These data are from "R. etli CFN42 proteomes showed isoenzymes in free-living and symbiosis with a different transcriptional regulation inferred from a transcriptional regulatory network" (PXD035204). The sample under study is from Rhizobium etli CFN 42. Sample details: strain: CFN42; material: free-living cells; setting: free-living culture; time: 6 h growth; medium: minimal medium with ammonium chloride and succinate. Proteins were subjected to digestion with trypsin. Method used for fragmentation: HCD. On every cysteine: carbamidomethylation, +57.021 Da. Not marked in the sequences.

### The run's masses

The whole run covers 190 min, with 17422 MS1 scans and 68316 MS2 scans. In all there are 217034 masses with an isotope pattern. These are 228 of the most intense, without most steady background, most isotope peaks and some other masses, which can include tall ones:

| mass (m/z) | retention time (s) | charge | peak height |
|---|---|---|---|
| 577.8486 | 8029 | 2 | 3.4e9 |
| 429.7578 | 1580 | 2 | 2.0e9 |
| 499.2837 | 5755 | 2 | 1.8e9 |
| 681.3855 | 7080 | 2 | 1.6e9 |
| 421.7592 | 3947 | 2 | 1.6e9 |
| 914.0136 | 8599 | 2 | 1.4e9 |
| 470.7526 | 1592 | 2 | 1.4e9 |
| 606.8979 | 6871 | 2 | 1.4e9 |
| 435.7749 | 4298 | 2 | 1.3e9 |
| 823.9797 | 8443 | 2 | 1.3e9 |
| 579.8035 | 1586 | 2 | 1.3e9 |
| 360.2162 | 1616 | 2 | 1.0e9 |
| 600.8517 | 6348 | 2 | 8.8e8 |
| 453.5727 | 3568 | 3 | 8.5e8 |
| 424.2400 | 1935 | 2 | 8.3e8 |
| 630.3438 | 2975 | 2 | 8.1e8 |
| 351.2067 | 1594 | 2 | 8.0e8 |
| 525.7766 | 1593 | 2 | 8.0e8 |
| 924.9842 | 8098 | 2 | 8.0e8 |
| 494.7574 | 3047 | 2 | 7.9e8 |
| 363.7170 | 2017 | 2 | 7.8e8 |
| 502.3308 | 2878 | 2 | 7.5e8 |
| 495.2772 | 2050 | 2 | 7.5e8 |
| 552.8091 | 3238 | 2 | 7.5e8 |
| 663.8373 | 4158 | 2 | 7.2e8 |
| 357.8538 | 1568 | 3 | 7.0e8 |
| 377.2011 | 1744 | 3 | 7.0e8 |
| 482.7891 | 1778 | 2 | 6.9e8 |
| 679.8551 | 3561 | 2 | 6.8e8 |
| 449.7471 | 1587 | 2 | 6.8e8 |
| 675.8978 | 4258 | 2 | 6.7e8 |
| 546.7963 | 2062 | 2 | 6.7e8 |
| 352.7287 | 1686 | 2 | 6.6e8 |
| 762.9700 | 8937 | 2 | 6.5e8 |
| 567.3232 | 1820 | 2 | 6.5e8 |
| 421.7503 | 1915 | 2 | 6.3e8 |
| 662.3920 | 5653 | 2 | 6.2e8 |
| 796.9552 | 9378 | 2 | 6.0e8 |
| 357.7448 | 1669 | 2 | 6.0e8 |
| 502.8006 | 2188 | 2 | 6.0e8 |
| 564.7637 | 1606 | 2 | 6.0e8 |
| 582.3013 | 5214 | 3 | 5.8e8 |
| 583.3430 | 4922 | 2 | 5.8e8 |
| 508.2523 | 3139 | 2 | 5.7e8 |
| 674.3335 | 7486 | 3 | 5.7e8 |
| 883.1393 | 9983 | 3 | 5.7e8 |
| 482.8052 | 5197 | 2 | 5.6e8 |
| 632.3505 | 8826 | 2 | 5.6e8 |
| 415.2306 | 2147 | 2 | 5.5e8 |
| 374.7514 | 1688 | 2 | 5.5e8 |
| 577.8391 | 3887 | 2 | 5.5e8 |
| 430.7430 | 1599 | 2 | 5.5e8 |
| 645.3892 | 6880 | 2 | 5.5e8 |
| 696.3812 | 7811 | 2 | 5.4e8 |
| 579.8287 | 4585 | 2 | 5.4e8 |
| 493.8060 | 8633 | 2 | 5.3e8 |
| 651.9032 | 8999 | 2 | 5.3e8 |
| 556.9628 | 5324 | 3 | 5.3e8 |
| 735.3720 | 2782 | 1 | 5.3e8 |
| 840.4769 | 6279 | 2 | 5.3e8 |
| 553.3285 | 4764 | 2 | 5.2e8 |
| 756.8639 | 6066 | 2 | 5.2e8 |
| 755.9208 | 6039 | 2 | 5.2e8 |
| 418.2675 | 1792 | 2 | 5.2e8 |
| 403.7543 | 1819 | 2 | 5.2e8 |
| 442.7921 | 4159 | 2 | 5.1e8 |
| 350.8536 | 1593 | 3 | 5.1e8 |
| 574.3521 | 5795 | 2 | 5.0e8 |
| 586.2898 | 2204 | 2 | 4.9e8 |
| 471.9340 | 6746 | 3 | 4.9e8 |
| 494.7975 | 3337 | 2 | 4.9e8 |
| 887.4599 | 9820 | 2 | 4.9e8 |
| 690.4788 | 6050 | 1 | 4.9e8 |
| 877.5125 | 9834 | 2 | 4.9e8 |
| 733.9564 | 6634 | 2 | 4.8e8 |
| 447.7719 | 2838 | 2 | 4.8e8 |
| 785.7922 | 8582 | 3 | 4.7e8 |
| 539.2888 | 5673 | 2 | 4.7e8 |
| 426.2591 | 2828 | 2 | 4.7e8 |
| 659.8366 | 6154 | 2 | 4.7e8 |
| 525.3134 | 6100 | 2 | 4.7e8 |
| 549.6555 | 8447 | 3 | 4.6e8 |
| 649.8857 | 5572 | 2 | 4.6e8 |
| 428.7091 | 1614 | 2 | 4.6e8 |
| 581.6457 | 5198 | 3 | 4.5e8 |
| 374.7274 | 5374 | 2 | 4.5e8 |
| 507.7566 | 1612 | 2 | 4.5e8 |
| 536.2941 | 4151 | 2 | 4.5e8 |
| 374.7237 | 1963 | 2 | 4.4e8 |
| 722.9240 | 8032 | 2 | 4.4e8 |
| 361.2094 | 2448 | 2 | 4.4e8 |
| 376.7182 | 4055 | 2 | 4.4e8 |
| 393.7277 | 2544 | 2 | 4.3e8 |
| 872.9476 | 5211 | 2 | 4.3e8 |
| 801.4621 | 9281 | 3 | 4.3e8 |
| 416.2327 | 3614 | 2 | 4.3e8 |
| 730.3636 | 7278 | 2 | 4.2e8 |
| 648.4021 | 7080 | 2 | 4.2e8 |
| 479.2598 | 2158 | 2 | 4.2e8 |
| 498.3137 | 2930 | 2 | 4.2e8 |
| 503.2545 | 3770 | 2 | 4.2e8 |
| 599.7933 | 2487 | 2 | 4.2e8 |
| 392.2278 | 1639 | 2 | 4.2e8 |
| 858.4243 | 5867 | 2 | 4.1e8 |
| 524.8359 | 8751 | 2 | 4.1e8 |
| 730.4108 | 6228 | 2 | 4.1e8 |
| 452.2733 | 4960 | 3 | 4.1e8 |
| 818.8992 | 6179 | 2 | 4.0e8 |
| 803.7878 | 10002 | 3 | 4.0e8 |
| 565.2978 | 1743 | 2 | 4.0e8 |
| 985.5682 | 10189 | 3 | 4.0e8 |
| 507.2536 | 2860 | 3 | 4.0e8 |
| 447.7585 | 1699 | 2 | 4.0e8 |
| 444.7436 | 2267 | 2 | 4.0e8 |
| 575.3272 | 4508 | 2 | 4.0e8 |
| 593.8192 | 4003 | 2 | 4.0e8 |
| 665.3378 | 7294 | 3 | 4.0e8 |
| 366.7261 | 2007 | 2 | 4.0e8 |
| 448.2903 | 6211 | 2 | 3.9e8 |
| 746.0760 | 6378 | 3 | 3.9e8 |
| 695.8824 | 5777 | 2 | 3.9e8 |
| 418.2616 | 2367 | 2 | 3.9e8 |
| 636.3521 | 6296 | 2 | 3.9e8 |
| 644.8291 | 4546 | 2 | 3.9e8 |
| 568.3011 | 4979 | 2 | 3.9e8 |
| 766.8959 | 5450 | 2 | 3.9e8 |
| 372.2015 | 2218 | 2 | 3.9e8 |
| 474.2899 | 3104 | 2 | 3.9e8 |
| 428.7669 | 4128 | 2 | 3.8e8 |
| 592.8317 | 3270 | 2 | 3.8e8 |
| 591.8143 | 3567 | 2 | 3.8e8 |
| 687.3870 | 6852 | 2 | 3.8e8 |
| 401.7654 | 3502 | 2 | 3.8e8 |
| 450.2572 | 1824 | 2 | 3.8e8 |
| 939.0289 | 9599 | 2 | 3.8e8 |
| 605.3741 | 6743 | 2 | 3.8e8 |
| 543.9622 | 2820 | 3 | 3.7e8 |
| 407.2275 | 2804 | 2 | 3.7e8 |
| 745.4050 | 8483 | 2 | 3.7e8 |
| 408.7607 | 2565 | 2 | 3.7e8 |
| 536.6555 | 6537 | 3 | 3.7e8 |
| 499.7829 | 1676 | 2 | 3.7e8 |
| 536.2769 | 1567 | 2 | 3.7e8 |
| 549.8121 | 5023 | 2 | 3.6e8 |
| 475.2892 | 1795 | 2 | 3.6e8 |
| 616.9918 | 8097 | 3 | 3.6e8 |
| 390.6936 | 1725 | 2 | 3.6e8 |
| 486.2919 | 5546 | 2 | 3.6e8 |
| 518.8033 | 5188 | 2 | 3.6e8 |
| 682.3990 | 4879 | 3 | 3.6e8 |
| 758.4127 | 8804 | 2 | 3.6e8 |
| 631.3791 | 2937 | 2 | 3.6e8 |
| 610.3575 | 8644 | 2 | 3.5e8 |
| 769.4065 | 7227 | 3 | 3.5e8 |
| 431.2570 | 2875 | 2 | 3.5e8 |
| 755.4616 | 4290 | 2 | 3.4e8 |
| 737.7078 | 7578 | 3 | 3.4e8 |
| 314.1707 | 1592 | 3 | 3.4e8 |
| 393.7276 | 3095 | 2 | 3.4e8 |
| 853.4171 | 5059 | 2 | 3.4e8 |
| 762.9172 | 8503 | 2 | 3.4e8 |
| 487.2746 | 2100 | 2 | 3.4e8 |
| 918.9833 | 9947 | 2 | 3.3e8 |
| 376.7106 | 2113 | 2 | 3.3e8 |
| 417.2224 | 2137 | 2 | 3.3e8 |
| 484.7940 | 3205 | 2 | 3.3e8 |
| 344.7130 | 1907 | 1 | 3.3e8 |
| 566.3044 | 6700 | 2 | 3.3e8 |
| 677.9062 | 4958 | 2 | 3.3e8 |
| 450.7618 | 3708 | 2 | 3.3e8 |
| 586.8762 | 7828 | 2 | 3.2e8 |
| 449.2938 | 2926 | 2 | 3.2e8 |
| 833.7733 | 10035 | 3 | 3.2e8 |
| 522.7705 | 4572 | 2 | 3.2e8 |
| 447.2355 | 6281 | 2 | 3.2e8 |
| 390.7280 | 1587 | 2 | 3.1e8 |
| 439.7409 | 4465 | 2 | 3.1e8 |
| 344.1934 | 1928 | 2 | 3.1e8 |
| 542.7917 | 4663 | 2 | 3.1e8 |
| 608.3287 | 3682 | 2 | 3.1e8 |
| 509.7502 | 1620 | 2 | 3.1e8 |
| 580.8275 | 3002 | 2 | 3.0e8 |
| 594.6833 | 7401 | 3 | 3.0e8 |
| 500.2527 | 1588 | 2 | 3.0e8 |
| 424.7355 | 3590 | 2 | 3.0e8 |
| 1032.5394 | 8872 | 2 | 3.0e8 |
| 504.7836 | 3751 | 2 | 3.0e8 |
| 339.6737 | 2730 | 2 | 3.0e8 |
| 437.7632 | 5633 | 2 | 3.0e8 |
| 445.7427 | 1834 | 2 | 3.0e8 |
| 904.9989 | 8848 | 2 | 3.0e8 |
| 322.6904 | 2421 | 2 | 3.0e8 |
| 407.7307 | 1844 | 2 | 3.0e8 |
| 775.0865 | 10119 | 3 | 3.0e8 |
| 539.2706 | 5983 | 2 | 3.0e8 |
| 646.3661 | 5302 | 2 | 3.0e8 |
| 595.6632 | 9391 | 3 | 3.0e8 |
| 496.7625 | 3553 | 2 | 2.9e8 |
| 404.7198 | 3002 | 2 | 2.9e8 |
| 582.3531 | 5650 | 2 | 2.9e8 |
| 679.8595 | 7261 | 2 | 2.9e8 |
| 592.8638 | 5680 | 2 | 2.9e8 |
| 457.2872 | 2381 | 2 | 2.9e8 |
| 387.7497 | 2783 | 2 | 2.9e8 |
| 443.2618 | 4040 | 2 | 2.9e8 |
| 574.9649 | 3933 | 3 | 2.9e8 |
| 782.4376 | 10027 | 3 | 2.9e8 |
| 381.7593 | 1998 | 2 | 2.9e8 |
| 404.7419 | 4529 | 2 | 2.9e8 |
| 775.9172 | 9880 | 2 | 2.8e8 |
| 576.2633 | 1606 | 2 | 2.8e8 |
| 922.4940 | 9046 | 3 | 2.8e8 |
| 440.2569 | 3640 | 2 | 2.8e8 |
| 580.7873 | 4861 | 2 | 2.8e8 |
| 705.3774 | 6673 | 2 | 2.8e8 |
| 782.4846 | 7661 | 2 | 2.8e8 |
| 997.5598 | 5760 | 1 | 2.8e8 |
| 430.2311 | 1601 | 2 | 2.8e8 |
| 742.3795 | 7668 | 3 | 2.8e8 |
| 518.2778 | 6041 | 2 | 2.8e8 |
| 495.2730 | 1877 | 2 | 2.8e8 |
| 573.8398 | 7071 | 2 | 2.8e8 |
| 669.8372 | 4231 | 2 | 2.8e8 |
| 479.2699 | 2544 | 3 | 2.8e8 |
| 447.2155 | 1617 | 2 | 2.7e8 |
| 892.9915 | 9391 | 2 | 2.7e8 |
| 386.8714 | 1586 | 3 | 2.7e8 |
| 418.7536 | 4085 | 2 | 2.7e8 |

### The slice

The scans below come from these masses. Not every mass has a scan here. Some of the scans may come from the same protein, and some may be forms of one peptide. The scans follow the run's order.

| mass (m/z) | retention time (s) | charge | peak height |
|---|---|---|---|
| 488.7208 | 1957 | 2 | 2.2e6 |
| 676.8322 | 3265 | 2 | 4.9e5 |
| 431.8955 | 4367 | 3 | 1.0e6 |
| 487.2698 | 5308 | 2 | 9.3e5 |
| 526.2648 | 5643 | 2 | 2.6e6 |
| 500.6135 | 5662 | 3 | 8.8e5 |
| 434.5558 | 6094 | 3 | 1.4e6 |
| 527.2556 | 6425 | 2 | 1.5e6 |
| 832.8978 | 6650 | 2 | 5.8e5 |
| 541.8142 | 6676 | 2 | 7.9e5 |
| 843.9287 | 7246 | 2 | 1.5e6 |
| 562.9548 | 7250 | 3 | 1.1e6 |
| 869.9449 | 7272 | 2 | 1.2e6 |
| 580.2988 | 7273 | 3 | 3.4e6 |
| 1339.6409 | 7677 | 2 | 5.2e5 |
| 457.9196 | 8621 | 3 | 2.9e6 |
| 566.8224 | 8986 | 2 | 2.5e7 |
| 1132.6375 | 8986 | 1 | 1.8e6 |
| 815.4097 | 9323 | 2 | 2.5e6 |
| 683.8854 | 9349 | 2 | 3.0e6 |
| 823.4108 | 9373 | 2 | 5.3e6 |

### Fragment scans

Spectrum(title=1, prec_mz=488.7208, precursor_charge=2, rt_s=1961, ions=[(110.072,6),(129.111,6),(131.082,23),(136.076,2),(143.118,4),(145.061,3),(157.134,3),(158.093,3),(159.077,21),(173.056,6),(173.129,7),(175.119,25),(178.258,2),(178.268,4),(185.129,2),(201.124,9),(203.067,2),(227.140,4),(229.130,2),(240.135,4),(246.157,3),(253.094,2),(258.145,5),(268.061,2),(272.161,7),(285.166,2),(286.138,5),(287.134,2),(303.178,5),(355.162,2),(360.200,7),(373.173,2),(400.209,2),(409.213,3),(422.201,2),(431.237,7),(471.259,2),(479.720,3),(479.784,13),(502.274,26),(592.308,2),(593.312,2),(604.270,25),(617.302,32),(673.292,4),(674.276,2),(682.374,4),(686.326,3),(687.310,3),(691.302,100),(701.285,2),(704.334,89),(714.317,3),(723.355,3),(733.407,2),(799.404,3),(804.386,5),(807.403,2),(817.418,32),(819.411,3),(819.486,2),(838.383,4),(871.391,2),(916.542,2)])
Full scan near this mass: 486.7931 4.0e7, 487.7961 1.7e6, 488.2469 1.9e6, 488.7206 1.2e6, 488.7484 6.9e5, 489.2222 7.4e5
Proposed sequence: DGLSDENAR (confidence 99%)
Protein: Probable sodium-dependent phosphate transporter protein (RHE_CH03044, Q2K5S5)
Annotated peaks:
- 145.061: a2
- 158.093: y1-NH3
- 173.056: b2
- 175.119: y1
- 229.130: y2-NH3
- 246.157: y2
- 258.145: a3
- 286.138: b3
- 355.162: b4-H2O
- 360.200: y3
- 373.173: b4
- 422.201: y8-H2O^2+
- 479.720: prec-H2O^2+
- 604.270: y5
- 673.292: y6-H2O
- 674.276: y6-NH3
- 691.302: y6
- 804.386: y7
Apparently also in the isolation window: SALSDAQQR [z=2] - b2 159.077, b3 272.161, y2 303.178, y3 431.237, y4 502.274, y5 617.302, y6 704.334, y7 817.418

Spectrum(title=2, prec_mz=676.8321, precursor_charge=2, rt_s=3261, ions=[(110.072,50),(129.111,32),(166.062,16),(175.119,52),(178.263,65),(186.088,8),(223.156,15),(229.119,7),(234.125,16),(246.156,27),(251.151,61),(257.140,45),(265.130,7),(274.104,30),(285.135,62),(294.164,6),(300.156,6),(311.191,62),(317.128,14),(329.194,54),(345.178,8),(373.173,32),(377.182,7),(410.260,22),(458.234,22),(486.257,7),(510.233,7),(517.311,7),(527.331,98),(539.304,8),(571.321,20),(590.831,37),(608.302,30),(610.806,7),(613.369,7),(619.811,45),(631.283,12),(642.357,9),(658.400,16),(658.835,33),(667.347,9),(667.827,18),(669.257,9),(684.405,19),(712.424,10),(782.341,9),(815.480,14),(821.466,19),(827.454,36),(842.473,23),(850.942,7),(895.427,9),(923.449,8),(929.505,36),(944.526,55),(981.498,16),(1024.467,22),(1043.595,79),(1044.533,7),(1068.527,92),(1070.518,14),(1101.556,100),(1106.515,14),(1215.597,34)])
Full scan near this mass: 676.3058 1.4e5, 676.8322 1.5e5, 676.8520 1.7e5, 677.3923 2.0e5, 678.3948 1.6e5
Proposed sequence: HFSCHLIEPGR (confidence 99%)
Protein: Hypothetical conserved protein (RHE_CH01835, Q2K958)
Annotated peaks:
- 110.072: immonium H
- 175.119: y1
- 257.140: a2
- 285.135: b2
- 329.194: y3
- 458.234: y4
- 571.321: y5
- 608.302: y10^2+
- 667.827: prec-H2O^2+
- 669.257: b5
- 684.405: y6
- 782.341: b6
- 821.466: y7
- 895.427: b7
- 981.498: y8
- 1024.467: b8
- 1068.527: y9
- 1215.597: y10

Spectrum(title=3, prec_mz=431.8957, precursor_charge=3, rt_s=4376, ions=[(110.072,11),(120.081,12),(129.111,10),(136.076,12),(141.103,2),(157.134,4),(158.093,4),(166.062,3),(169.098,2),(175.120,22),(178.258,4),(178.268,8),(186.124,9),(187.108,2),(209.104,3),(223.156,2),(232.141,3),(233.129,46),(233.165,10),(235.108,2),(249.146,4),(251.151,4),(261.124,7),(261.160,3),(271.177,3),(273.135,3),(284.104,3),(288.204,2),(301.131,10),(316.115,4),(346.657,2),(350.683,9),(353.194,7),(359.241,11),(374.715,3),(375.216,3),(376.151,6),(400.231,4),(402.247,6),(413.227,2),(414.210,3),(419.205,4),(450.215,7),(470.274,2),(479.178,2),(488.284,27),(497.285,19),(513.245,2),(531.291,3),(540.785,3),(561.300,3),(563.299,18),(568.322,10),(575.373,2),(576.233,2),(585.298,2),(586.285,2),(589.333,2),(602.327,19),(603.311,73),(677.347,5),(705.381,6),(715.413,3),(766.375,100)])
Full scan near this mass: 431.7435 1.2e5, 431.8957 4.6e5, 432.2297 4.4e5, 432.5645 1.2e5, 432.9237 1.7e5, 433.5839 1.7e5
Proposed sequence: NVDFIHAPPQR (confidence 99%)
Protein: Probable oligopeptide ABC transporter, permease protein (RHE_PE00039, Q2K034)
Annotated peaks:
- 110.072: immonium H
- 120.081: immonium F
- 158.093: y1-NH3
- 175.120: y1
- 186.124: a2
- 249.146: y4^2+
- 353.194: y6^2+
- 400.231: y3
- 497.285: y4
- 540.785: y9^2+
- 568.322: y5
- 705.381: y6

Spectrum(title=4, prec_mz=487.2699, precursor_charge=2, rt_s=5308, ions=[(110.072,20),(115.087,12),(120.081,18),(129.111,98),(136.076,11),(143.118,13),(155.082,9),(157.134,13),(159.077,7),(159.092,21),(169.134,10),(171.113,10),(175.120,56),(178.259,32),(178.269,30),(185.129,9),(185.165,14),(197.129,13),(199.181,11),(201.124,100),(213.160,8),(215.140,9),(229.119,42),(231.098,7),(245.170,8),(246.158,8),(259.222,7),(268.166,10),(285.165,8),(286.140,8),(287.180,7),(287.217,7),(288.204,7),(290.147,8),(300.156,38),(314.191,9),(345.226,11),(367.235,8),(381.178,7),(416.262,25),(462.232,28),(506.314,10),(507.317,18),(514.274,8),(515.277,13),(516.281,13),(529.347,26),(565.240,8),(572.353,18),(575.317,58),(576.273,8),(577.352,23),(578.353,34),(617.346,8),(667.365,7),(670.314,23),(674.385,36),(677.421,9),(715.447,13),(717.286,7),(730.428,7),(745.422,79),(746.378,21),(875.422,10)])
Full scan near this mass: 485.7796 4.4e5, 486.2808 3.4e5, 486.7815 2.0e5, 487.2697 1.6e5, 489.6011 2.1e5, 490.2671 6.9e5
Proposed sequence: DIAVLSAER (confidence 99%)
Protein: Probable transcriptional regulator protein, LacI family (RHE_CH02362, Q2K7P4)
Annotated peaks:
- 175.120: y1
- 201.124: a2
- 229.119: b2
- 300.156: b3
- 462.232: y4
- 575.317: y5
- 674.385: y6
- 745.422: y7

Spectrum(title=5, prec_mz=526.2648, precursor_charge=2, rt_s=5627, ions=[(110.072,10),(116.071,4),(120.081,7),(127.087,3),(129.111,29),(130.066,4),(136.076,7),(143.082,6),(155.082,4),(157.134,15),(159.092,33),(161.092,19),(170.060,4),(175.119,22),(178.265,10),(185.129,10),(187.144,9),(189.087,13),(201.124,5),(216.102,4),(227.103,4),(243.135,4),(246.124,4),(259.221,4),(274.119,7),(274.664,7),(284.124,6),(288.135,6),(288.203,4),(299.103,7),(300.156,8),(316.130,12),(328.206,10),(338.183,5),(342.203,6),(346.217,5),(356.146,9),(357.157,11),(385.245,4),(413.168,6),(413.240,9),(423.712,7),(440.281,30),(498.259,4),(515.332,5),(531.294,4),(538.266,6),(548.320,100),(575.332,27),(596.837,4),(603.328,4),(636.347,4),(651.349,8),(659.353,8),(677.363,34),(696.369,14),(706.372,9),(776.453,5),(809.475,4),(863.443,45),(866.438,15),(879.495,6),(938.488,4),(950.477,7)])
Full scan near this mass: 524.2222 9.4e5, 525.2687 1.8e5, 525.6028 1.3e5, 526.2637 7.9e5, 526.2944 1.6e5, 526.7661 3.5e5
Proposed sequence: TSWEPLYR (confidence 99%)
Protein: Hypothetical conserved protein (RHE_PE00051, Q2K047)
Annotated peaks:
- 136.076: immonium Y
- 159.092: immonium W
- 161.092: a2
- 175.119: y1
- 189.087: b2
- 227.103: int. EP
- 246.124: int. SW-CO
- 274.119: int. SW
- 274.664: y4^2+
- 288.135: int. WE-CO
- 316.130: int. WE
- 338.183: y2
- 357.157: b3-H2O
- 423.712: y6-NH3^2+
- 531.294: y4-NH3
- 548.320: y4
- 659.353: y5-H2O
- 677.363: y5
- 863.443: y6
- 950.477: y7

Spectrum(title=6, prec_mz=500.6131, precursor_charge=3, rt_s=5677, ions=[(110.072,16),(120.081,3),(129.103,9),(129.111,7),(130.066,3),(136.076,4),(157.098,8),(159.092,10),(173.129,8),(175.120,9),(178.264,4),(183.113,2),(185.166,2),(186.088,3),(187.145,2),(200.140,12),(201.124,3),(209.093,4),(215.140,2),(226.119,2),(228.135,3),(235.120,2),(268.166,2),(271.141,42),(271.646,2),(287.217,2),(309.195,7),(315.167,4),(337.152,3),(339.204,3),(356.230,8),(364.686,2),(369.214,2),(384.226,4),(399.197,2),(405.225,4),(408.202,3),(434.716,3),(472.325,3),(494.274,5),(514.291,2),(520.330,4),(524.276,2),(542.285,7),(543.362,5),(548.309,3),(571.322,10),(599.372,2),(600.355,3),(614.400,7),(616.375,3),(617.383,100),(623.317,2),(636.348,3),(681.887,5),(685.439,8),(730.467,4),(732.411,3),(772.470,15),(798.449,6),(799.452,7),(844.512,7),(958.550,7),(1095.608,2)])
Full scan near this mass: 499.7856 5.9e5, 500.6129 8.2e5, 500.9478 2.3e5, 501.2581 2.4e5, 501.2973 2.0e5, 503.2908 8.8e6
Proposed sequence: HPAVHWSAAAALLR (confidence 99%)
Protein: Hypothetical conserved protein (RHE_PE00051, Q2K047)
Annotated peaks:
- 110.072: immonium H
- 159.092: immonium W
- 175.120: y1
- 235.120: b2
- 268.166: int. PAV
- 271.646: b5^2+
- 364.686: b6^2+
- 399.197: b7-H2O^2+
- 405.225: b4
- 408.202: b7^2+
- 434.716: b8-H2O^2+
- 472.325: y4
- 514.291: a5
- 524.276: b5-H2O
- 542.285: b5
- 543.362: y5
- 548.309: y10^2+
- 614.400: y6
- 681.887: y13^2+
- 685.439: y7
- 772.470: y8
- 958.550: y9
- 1095.608: y10

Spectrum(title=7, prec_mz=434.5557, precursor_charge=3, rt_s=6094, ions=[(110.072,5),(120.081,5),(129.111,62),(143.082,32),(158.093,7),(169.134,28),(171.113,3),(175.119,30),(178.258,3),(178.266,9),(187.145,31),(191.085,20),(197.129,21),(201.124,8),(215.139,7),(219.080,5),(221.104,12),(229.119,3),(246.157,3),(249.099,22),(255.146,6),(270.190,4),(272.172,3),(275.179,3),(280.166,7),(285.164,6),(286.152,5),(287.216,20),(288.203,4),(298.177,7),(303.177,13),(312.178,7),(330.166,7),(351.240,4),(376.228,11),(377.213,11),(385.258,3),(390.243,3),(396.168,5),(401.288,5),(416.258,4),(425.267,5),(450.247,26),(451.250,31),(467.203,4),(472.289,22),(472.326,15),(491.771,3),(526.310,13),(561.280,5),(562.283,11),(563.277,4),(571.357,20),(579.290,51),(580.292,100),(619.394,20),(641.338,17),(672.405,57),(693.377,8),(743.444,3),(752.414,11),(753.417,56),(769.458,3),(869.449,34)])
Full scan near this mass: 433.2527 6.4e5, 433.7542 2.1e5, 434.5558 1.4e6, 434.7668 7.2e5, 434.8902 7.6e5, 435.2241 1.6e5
Proposed sequence: SMTLDLDTLHR (confidence 99%)
Protein: Probable oligopeptide ABC transporter, permease protein (RHE_PE00039, Q2K034)
Annotated peaks:
- 110.072: immonium H
- 158.093: y1-NH3
- 175.119: y1
- 191.085: a2
- 219.080: b2
- 255.146: y4-NH3^2+
- 312.178: y2
- 425.267: y3
- 491.771: y8^2+
- 526.310: y4
- 641.338: y5
- 869.449: y7

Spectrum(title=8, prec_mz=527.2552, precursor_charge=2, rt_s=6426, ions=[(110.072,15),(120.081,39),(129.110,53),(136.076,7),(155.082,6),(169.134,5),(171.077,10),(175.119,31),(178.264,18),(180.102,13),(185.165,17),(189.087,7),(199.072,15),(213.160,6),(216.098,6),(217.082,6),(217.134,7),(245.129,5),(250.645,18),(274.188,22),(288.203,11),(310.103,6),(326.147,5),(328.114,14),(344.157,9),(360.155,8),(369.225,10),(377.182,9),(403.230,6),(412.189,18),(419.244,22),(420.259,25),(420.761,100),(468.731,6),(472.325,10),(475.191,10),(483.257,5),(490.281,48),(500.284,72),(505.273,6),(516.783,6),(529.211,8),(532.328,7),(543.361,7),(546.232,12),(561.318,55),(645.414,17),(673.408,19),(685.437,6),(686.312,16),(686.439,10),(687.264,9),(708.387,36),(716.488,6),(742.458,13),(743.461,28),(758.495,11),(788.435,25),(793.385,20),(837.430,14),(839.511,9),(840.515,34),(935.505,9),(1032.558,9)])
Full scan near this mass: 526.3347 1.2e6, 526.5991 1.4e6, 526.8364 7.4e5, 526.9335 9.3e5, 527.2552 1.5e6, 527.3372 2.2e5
Proposed sequence: ESEFAAMLR (confidence 99%)
Protein: Probable N-methylhydantoinase (ATP-hydrolyzing)/5-oxoprolinase protein (RHE_PE00300, Q2K0U1)
Annotated peaks:
- 120.081: immonium F
- 175.119: y1
- 189.087: a2
- 199.072: b2-H2O
- 217.082: b2
- 288.203: y2
- 328.114: b3-H2O
- 419.244: y3
- 490.281: y4
- 561.318: y5
- 708.387: y6
- 837.430: y7

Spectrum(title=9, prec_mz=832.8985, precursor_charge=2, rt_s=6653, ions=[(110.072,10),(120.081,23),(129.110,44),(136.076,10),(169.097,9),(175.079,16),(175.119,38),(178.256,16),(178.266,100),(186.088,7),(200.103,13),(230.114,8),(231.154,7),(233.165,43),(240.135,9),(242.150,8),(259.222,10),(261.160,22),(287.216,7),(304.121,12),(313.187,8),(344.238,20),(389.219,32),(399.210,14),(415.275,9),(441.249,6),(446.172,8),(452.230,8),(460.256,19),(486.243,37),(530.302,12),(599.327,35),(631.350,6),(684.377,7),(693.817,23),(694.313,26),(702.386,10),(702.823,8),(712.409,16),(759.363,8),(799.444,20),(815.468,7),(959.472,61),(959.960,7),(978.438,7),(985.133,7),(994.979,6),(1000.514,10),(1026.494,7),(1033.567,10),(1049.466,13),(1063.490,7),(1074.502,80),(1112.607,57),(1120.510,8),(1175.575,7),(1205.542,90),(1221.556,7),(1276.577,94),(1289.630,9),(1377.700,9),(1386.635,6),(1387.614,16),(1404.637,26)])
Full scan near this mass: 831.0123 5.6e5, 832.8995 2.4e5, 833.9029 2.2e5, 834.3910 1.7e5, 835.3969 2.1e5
Proposed sequence: FLQAMDCSILSSHR (confidence 99%)
Protein: Probable N-methylhydantoinase (ATP-hydrolyzing)/5-oxoprolinase protein (RHE_PE00300, Q2K0U1)
Annotated peaks:
- 110.072: immonium H
- 120.081: immonium F
- 175.119: y1
- 200.103: int. QA
- 233.165: a2
- 242.150: int. LQ
- 261.160: b2
- 313.187: int. LQA
- 389.219: b3
- 399.210: y3
- 446.172: int. QAMD
- 460.256: b4
- 486.243: y4
- 599.327: y5
- 693.817: y12-H2O^2+
- 694.313: y12-NH3^2+
- 702.823: y12^2+
- 712.409: y6
- 759.363: y13^2+
- 799.444: y7
- 959.472: y8
- 1074.502: y9
- 1205.542: y10
- 1276.577: y11
- 1386.635: y12-H2O
- 1387.614: y12-NH3
- 1404.637: y12

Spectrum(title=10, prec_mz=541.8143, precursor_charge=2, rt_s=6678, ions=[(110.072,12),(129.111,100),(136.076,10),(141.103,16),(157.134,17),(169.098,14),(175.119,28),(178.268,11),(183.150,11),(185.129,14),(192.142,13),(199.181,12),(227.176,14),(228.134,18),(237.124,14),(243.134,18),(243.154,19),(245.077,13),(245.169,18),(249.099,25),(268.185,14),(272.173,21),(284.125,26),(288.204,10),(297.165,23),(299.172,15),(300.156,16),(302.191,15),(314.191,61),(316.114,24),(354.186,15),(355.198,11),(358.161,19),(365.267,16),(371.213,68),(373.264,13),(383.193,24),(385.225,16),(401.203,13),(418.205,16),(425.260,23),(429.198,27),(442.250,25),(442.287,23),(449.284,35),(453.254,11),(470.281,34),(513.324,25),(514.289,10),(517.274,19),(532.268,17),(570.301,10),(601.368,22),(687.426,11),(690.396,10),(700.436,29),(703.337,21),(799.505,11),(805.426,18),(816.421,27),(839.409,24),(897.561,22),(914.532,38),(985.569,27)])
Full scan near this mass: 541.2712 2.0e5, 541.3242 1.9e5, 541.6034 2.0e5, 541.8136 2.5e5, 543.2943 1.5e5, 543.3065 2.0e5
Proposed sequence: PADVVLAELR (confidence 99%)
Protein: Hypothetical conserved protein (RHE_PE00051, Q2K047)
Annotated peaks:
- 141.103: a2
- 169.098: b2
- 175.119: y1
- 284.125: b3
- 288.204: y2
- 355.198: a4
- 383.193: b4
- 601.368: y5
- 700.436: y6
- 799.505: y7
- 914.532: y8
- 985.569: y9

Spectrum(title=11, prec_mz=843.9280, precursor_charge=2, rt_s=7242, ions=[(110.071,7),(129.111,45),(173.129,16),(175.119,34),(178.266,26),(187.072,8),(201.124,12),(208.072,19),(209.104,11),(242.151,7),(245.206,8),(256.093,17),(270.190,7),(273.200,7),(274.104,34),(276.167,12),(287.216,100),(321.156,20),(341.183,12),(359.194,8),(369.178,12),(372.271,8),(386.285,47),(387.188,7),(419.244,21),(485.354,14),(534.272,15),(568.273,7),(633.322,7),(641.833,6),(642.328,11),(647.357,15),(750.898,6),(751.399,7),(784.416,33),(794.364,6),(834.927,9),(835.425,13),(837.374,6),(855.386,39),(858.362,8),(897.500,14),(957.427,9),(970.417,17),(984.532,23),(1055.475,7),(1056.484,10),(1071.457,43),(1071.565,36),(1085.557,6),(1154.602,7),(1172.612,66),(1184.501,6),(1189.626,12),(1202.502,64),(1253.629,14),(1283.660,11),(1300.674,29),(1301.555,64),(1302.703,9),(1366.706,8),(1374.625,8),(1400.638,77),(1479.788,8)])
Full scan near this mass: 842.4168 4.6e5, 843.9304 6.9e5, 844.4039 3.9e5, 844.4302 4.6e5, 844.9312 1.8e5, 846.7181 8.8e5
Proposed sequence: ADSLQTSSLHLDMLR (confidence 99%)
Protein: Probable sodium-dependent phosphate transporter protein (RHE_CH03044, Q2K5S5)
Annotated peaks:
- 110.071: immonium H
- 175.119: y1
- 187.072: b2
- 256.093: b3-H2O
- 274.104: b3
- 359.194: a4
- 369.178: b4-H2O
- 387.188: b4
- 419.244: y3
- 534.272: y4
- 641.833: y11-H2O^2+
- 642.328: y11-NH3^2+
- 647.357: y5
- 750.898: y13^2+
- 751.399: y13^2+ isotope
- 784.416: y6
- 834.927: prec-H2O^2+
- 835.425: prec-H2O^2+ isotope
- 897.500: y7
- 984.532: y8
- 1071.565: y9
- 1154.602: y10-H2O
- 1172.612: y10
- 1300.674: y11

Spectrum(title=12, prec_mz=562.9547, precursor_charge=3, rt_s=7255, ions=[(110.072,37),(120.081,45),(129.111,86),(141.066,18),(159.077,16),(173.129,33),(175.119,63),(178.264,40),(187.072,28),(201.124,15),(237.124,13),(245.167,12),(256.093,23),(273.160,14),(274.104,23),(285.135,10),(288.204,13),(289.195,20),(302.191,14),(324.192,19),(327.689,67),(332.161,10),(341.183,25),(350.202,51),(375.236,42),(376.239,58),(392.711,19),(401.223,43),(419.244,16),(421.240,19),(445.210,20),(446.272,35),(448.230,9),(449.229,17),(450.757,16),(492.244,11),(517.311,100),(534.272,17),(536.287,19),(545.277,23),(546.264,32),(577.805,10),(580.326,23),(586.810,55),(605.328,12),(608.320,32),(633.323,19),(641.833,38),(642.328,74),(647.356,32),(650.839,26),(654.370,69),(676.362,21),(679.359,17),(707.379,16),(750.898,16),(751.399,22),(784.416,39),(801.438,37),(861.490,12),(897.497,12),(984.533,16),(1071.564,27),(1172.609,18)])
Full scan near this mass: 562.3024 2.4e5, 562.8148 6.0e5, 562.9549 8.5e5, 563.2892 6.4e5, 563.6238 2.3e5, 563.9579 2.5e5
The same neutral mass as scan 11, in a different charge state and at about the same time. Recurring here: scan 11's y4, y5, y6, y7, y8, y9, y10 and y13^2+.
Proposed sequence: ADSLQTSSLHLDMLR (confidence 99%)
Protein: Probable sodium-dependent phosphate transporter protein (RHE_CH03044, Q2K5S5)
Annotated peaks:
- 110.072: immonium H
- 159.077: a2
- 175.119: y1
- 187.072: b2
- 256.093: b3-H2O
- 274.104: b3
- 288.204: y2
- 392.711: y6^2+
- 419.244: y3
- 534.272: y4
- 536.287: y9^2+
- 577.805: y10-H2O^2+
- 586.810: y10^2+
- 641.833: y11-H2O^2+
- 642.328: y11-NH3^2+
- 647.356: y5
- 650.839: y11^2+
- 707.379: y12^2+
- 750.898: y13^2+
- 751.399: y13^2+ isotope
- 784.416: y6
- 897.497: y7
- 984.533: y8
- 1071.564: y9
- 1172.609: y10

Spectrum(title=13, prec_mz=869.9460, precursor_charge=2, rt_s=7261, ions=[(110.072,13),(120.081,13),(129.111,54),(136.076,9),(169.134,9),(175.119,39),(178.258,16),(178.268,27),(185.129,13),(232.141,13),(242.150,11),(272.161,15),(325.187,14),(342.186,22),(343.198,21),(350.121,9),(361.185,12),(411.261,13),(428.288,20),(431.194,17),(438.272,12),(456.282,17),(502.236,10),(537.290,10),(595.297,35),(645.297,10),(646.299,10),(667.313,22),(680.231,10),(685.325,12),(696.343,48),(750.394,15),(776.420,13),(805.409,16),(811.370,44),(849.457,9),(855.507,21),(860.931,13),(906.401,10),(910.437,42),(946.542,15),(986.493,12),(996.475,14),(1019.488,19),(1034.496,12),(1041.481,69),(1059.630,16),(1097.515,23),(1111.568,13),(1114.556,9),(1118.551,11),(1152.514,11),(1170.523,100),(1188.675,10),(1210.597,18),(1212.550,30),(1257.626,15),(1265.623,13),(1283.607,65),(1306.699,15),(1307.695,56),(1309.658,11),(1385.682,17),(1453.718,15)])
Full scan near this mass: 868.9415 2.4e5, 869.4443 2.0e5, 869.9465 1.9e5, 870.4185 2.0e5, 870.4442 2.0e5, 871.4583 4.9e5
Proposed sequence: LATGLLEMVDTPHGER (confidence 99%)
Protein: Probable Co/Zn/Cd cation efflux system protein (RHE_PE00218, Q2K0K8)
Annotated peaks:
- 110.072: immonium H
- 175.119: y1
- 185.129: b2
- 272.161: int. TGL
- 325.187: b4-H2O
- 343.198: b4
- 361.185: y3
- 428.288: a5
- 438.272: b5-H2O
- 456.282: b5
- 595.297: y5
- 696.343: y6
- 811.370: y7
- 910.437: y8
- 1041.481: y9
- 1152.514: y10-H2O
- 1170.523: y10
- 1283.607: y11
- 1453.718: y13

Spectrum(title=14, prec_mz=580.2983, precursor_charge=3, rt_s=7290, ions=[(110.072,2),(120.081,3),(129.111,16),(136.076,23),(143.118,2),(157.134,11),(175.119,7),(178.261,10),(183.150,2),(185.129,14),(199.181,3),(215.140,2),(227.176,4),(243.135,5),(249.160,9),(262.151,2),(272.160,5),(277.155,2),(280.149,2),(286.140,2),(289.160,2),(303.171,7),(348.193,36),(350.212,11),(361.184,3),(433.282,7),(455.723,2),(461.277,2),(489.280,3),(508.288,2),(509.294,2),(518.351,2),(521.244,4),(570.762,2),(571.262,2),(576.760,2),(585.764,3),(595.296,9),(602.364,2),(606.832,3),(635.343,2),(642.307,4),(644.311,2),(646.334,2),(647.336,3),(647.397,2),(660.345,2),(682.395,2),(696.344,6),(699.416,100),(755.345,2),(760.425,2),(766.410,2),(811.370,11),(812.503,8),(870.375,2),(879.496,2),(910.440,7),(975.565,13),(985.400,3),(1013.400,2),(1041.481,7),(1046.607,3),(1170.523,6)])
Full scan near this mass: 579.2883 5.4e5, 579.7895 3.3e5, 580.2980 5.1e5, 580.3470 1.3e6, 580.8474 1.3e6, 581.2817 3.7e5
The same neutral mass as scan 13, at another charge and at about the same time. Shared peaks include scan 13's y1, y3, y5, y6, y7, y8, y9 and y10.
Proposed sequence: LATGLLEMVDTPHGER (confidence 99%)
Protein: Probable Co/Zn/Cd cation efflux system protein (RHE_PE00218, Q2K0K8)
Annotated peaks:
- 110.072: immonium H
- 157.134: a2
- 175.119: y1
- 185.129: b2
- 272.160: int. TGL
- 361.184: y3
- 455.723: y8^2+
- 521.244: y9^2+
- 576.760: y10-H2O^2+
- 585.764: y10^2+
- 595.296: y5
- 642.307: y11^2+
- 696.344: y6
- 811.370: y7
- 910.440: y8
- 1041.481: y9
- 1170.523: y10
Apparently also in the isolation window: LAYIPLTVNR [z=2] - y2 289.160, b3 348.193, b4 461.277, y4 489.280, y5 602.364, y6 699.416, y7 812.503, y8 975.565, y9 1046.607

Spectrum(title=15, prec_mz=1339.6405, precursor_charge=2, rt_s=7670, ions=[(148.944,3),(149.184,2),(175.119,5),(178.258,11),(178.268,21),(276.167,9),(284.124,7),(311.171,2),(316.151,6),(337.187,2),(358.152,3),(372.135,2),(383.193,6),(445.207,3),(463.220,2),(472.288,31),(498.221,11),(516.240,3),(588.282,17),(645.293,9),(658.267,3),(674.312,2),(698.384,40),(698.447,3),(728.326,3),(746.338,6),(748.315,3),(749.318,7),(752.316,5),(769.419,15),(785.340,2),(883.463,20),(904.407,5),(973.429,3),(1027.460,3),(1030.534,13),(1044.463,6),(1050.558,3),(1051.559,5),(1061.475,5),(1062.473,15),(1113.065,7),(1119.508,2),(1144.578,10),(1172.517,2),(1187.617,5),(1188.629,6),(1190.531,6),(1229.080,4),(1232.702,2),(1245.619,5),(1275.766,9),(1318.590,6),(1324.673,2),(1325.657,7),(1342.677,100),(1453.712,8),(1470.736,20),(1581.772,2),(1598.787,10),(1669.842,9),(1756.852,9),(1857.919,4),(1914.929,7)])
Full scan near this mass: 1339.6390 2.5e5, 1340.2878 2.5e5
Proposed sequence: EATVDFTGTSAQQPTNFNAPEPVTR (confidence 99%)
Protein: Probable N-methylhydantoinase (ATP-hydrolyzing)/5-oxoprolinase protein (RHE_PE00300, Q2K0U1)
Annotated peaks:
- 175.119: y1
- 276.167: y2
- 284.124: b3-H2O
- 316.151: int. TVD
- 383.193: b4-H2O
- 463.220: int. TVDF
- 472.288: y4
- 498.221: b5-H2O
- 645.293: b6-H2O
- 698.384: y6
- 746.338: b7-H2O
- 769.419: y7
- 883.463: y8
- 904.407: b9-H2O
- 1030.534: y9
- 1062.473: b11-H2O
- 1144.578: y10
- 1190.531: b12-H2O
- 1245.619: y11
- 1318.590: b13-H2O
- 1324.673: y12-H2O
- 1325.657: y12-NH3
- 1342.677: y12
- 1453.712: y13-NH3
- 1470.736: y13
- 1581.772: y14-NH3
- 1598.787: y14
- 1669.842: y15
- 1756.852: y16
- 1857.919: y17
- 1914.929: y18

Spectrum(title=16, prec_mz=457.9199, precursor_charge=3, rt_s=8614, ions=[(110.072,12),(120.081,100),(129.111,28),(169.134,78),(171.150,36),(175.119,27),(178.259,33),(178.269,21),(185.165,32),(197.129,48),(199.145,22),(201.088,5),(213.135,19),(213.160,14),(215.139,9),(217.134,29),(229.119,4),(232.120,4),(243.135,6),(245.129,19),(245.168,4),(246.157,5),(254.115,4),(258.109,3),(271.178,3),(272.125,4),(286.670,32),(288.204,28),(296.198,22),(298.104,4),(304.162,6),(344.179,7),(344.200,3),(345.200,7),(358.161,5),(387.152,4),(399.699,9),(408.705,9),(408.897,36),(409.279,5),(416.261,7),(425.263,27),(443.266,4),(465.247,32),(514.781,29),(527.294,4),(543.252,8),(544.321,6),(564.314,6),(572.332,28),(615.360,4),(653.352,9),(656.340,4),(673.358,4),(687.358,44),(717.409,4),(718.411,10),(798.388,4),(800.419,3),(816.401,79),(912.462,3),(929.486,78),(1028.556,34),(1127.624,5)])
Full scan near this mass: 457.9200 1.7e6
Proposed sequence: FPVVLEDFHIR (confidence 99%)
Protein: Probable N-methylhydantoinase (ATP-hydrolyzing)/5-oxoprolinase protein (RHE_PE00300, Q2K0U1)
Annotated peaks:
- 110.072: immonium H
- 120.081: immonium F
- 169.134: int. PV-CO
- 171.150: int. VV-CO
- 175.119: y1
- 185.165: int. VL-CO
- 197.129: int. PV
- 199.145: int. VV
- 213.135: y3^2+
- 213.160: int. VL
- 215.139: int. LE-CO
- 217.134: a2
- 243.135: int. LE
- 245.129: b2
- 271.178: y2-NH3
- 286.670: y4^2+
- 288.204: y2
- 296.198: int. PVV
- 344.200: b3
- 358.161: int. LED
- 399.699: y6-H2O^2+
- 408.705: y6^2+
- 408.897: y10^3+
- 409.279: int. PVVL
- 425.263: y3
- 443.266: b4
- 465.247: y7^2+
- 514.781: y8^2+
- 564.314: y9^2+
- 572.332: y4
- 653.352: int. PVVLED
- 687.358: y5
- 798.388: y6-H2O
- 800.419: b7
- 816.401: y6
- 912.462: y7-NH3
- 929.486: y7
- 1028.556: y8
- 1127.624: y9

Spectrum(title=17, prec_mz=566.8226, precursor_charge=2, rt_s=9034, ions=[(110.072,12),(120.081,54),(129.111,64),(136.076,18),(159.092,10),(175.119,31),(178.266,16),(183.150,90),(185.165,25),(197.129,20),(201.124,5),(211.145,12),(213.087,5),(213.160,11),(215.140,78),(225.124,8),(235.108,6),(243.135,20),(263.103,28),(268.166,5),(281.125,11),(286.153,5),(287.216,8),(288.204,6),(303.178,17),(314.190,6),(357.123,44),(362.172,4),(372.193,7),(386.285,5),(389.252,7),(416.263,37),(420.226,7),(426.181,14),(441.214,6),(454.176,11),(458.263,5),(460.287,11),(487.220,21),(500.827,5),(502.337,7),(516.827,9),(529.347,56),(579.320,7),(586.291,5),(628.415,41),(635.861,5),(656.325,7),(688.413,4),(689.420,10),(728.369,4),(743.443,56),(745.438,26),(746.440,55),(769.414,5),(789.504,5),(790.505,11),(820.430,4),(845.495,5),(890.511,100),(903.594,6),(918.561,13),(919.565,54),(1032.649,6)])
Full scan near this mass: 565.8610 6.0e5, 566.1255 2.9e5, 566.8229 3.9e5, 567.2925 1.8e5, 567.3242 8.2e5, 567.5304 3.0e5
Proposed sequence: EIFDVILQR (confidence 99%)
Protein: Protein-N(Pi)-phosphohistidine-sugar phosphotransferase protein (Enzyme II of thephosphotransferase system) (ptsNch, Q2KD57)
Annotated peaks:
- 120.081: immonium F
- 175.119: y1
- 185.165: int. VI-CO
- 213.160: int. VI
- 215.140: a2
- 225.124: b2-H2O
- 235.108: int. FD-CO
- 243.135: b2
- 263.103: int. FD
- 286.153: y2-NH3
- 303.178: y2
- 362.172: int. FDV
- 372.193: b3-H2O
- 416.263: y3
- 487.220: b4-H2O
- 529.347: y4
- 586.291: b5-H2O
- 628.415: y5
- 743.443: y6
- 890.511: y7

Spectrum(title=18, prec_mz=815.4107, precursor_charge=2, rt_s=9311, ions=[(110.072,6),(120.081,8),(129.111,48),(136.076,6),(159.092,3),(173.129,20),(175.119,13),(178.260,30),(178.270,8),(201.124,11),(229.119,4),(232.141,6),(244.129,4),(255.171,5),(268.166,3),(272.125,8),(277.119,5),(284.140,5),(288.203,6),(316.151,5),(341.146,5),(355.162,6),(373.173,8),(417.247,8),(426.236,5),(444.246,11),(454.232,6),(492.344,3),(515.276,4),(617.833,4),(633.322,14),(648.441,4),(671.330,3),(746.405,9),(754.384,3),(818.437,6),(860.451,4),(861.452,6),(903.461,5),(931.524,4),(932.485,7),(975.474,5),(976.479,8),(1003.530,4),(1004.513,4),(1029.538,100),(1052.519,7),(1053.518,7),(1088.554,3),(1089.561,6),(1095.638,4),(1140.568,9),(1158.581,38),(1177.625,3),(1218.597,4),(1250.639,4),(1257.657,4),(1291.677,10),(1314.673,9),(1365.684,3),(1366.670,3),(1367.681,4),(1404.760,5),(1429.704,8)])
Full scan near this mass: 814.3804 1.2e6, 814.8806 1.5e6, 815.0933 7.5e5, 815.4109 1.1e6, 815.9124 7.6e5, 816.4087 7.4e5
Proposed sequence: SLDGVEPWITDEIR (confidence 99%)
Protein: Probable Co/Zn/Cd cation efflux system protein (RHE_PE00218, Q2K0K8)
Annotated peaks:
- 159.092: immonium W
- 173.129: a2
- 175.119: y1
- 201.124: b2
- 229.119: int. LD
- 272.125: int. DGV
- 284.140: int. PW
- 288.203: y2
- 316.151: b3
- 355.162: b4-H2O
- 373.173: b4
- 417.247: y3
- 454.232: b5-H2O
- 515.276: y8^2+
- 633.322: y5
- 746.405: y6
- 932.485: y7
- 1029.538: y8
- 1140.568: y9-H2O
- 1158.581: y9
- 1257.657: y10
- 1314.673: y11
- 1429.704: y12

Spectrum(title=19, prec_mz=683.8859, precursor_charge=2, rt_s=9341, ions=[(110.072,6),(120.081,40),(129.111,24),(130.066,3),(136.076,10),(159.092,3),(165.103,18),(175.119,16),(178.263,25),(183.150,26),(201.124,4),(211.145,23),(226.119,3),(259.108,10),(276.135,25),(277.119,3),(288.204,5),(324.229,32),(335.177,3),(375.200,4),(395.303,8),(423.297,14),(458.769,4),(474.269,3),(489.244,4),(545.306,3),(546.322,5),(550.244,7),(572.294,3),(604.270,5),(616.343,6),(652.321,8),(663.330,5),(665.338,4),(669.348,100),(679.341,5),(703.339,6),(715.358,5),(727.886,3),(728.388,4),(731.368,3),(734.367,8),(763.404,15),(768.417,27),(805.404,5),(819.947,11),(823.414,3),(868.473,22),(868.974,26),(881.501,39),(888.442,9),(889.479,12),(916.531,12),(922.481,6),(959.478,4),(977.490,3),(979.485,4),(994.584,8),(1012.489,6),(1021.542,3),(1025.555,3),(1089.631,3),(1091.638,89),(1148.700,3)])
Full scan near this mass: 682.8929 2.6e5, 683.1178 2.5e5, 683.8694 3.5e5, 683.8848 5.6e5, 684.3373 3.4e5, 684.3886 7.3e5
Proposed sequence: FQPILVPPWNR (confidence 99%)
Protein: Hypothetical conserved protein (RHE_PE00051, Q2K047)
Annotated peaks:
- 120.081: immonium F
- 159.092: immonium W
- 175.119: y1
- 183.150: int. PI-CO
- 211.145: int. PI
- 226.119: int. QP
- 259.108: b2-NH3
- 276.135: b2
- 324.229: int. PIL
- 335.177: y5^2+
- 423.297: int. PILV
- 546.322: y9^2+
- 572.294: y4
- 652.321: y5-NH3
- 669.348: y5
- 768.417: y6
- 881.501: y7
- 994.584: y8
- 1091.638: y9

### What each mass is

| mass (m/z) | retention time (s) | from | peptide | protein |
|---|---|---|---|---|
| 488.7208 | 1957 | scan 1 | DGLSDENAR | Probable sodium-dependent phosphate transporter protein (Q2K5S5) |
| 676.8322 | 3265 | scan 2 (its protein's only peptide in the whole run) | HFSCHLIEPGR | Hypothetical conserved protein (Q2K958) (rests on one peptide) |
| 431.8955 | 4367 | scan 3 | NVDFIHAPPQR | Probable oligopeptide ABC transporter, permease protein (Q2K034) |
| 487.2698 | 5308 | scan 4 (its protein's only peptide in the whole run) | DIAVLSAER | Probable transcriptional regulator protein, LacI family (Q2K7P4) (rests on one peptide) |
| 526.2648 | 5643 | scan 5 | TSWEPLYR | Hypothetical conserved protein (Q2K047) |
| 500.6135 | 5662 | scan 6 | HPAVHWSAAAALLR | Hypothetical conserved protein (Q2K047) |
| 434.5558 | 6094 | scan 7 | SMTLDLDTLHR | Probable oligopeptide ABC transporter, permease protein (Q2K034) |
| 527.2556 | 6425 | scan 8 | ESEFAAMLR | Probable N-methylhydantoinase (ATP-hydrolyzing)/5-oxoprolinase protein (Q2K0U1) |
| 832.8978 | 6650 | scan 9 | FLQAMDCSILSSHR | Probable N-methylhydantoinase (ATP-hydrolyzing)/5-oxoprolinase protein (Q2K0U1) |
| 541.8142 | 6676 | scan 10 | PADVVLAELR | Hypothetical conserved protein (Q2K047) |
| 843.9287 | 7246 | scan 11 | ADSLQTSSLHLDMLR | Probable sodium-dependent phosphate transporter protein (Q2K5S5) |
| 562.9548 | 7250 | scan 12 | ADSLQTSSLHLDMLR | Probable sodium-dependent phosphate transporter protein (Q2K5S5) |
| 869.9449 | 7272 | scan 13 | LATGLLEMVDTPHGER | Probable Co/Zn/Cd cation efflux system protein (Q2K0K8) |
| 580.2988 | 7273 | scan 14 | LATGLLEMVDTPHGER | Probable Co/Zn/Cd cation efflux system protein (Q2K0K8) |
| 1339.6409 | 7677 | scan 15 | EATVDFTGTSAQQPTNFNAPEPVTR | Probable N-methylhydantoinase (ATP-hydrolyzing)/5-oxoprolinase protein (Q2K0U1) |
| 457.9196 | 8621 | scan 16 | FPVVLEDFHIR | Probable N-methylhydantoinase (ATP-hydrolyzing)/5-oxoprolinase protein (Q2K0U1) |
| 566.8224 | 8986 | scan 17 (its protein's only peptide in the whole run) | EIFDVILQR | ptsNch (rests on one peptide) |
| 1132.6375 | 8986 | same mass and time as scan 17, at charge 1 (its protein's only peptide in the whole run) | EIFDVILQR | ptsNch (rests on one peptide) |
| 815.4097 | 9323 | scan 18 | SLDGVEPWITDEIR | Probable Co/Zn/Cd cation efflux system protein (Q2K0K8) |
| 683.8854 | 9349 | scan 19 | FQPILVPPWNR | Hypothetical conserved protein (Q2K047) |
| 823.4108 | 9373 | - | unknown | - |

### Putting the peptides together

- Scans 1, 11 and 12: 2 peptides of Probable sodium-dependent phosphate transporter protein (RHE_CH03044, Q2K5S5). These scans cover residues 392-400 and 501-515 of its 548 residues.
- Scans 3 and 7: 2 peptides of Probable oligopeptide ABC transporter, permease protein (RHE_PE00039, Q2K034). These scans cover residues 83-93 and 111-121 of its 390 residues.
- Scans 5, 6, 10 and 19: 4 peptides of Hypothetical conserved protein (RHE_PE00051, Q2K047). These scans cover residues 5-12, 104-113, 127-137 and 236-249 of its 250 residues.
- Scans 8, 9, 15 and 16: 4 peptides of Probable N-methylhydantoinase (ATP-hydrolyzing)/5-oxoprolinase protein (RHE_PE00300, Q2K0U1). These scans cover residues 850-858, 949-973, 1101-1111 and 1132-1145 of its 1203 residues.
- Scans 13, 14 and 18: 2 peptides of Probable Co/Zn/Cd cation efflux system protein (RHE_PE00218, Q2K0K8). These scans cover residues 247-260 and 366-381 of its 459 residues.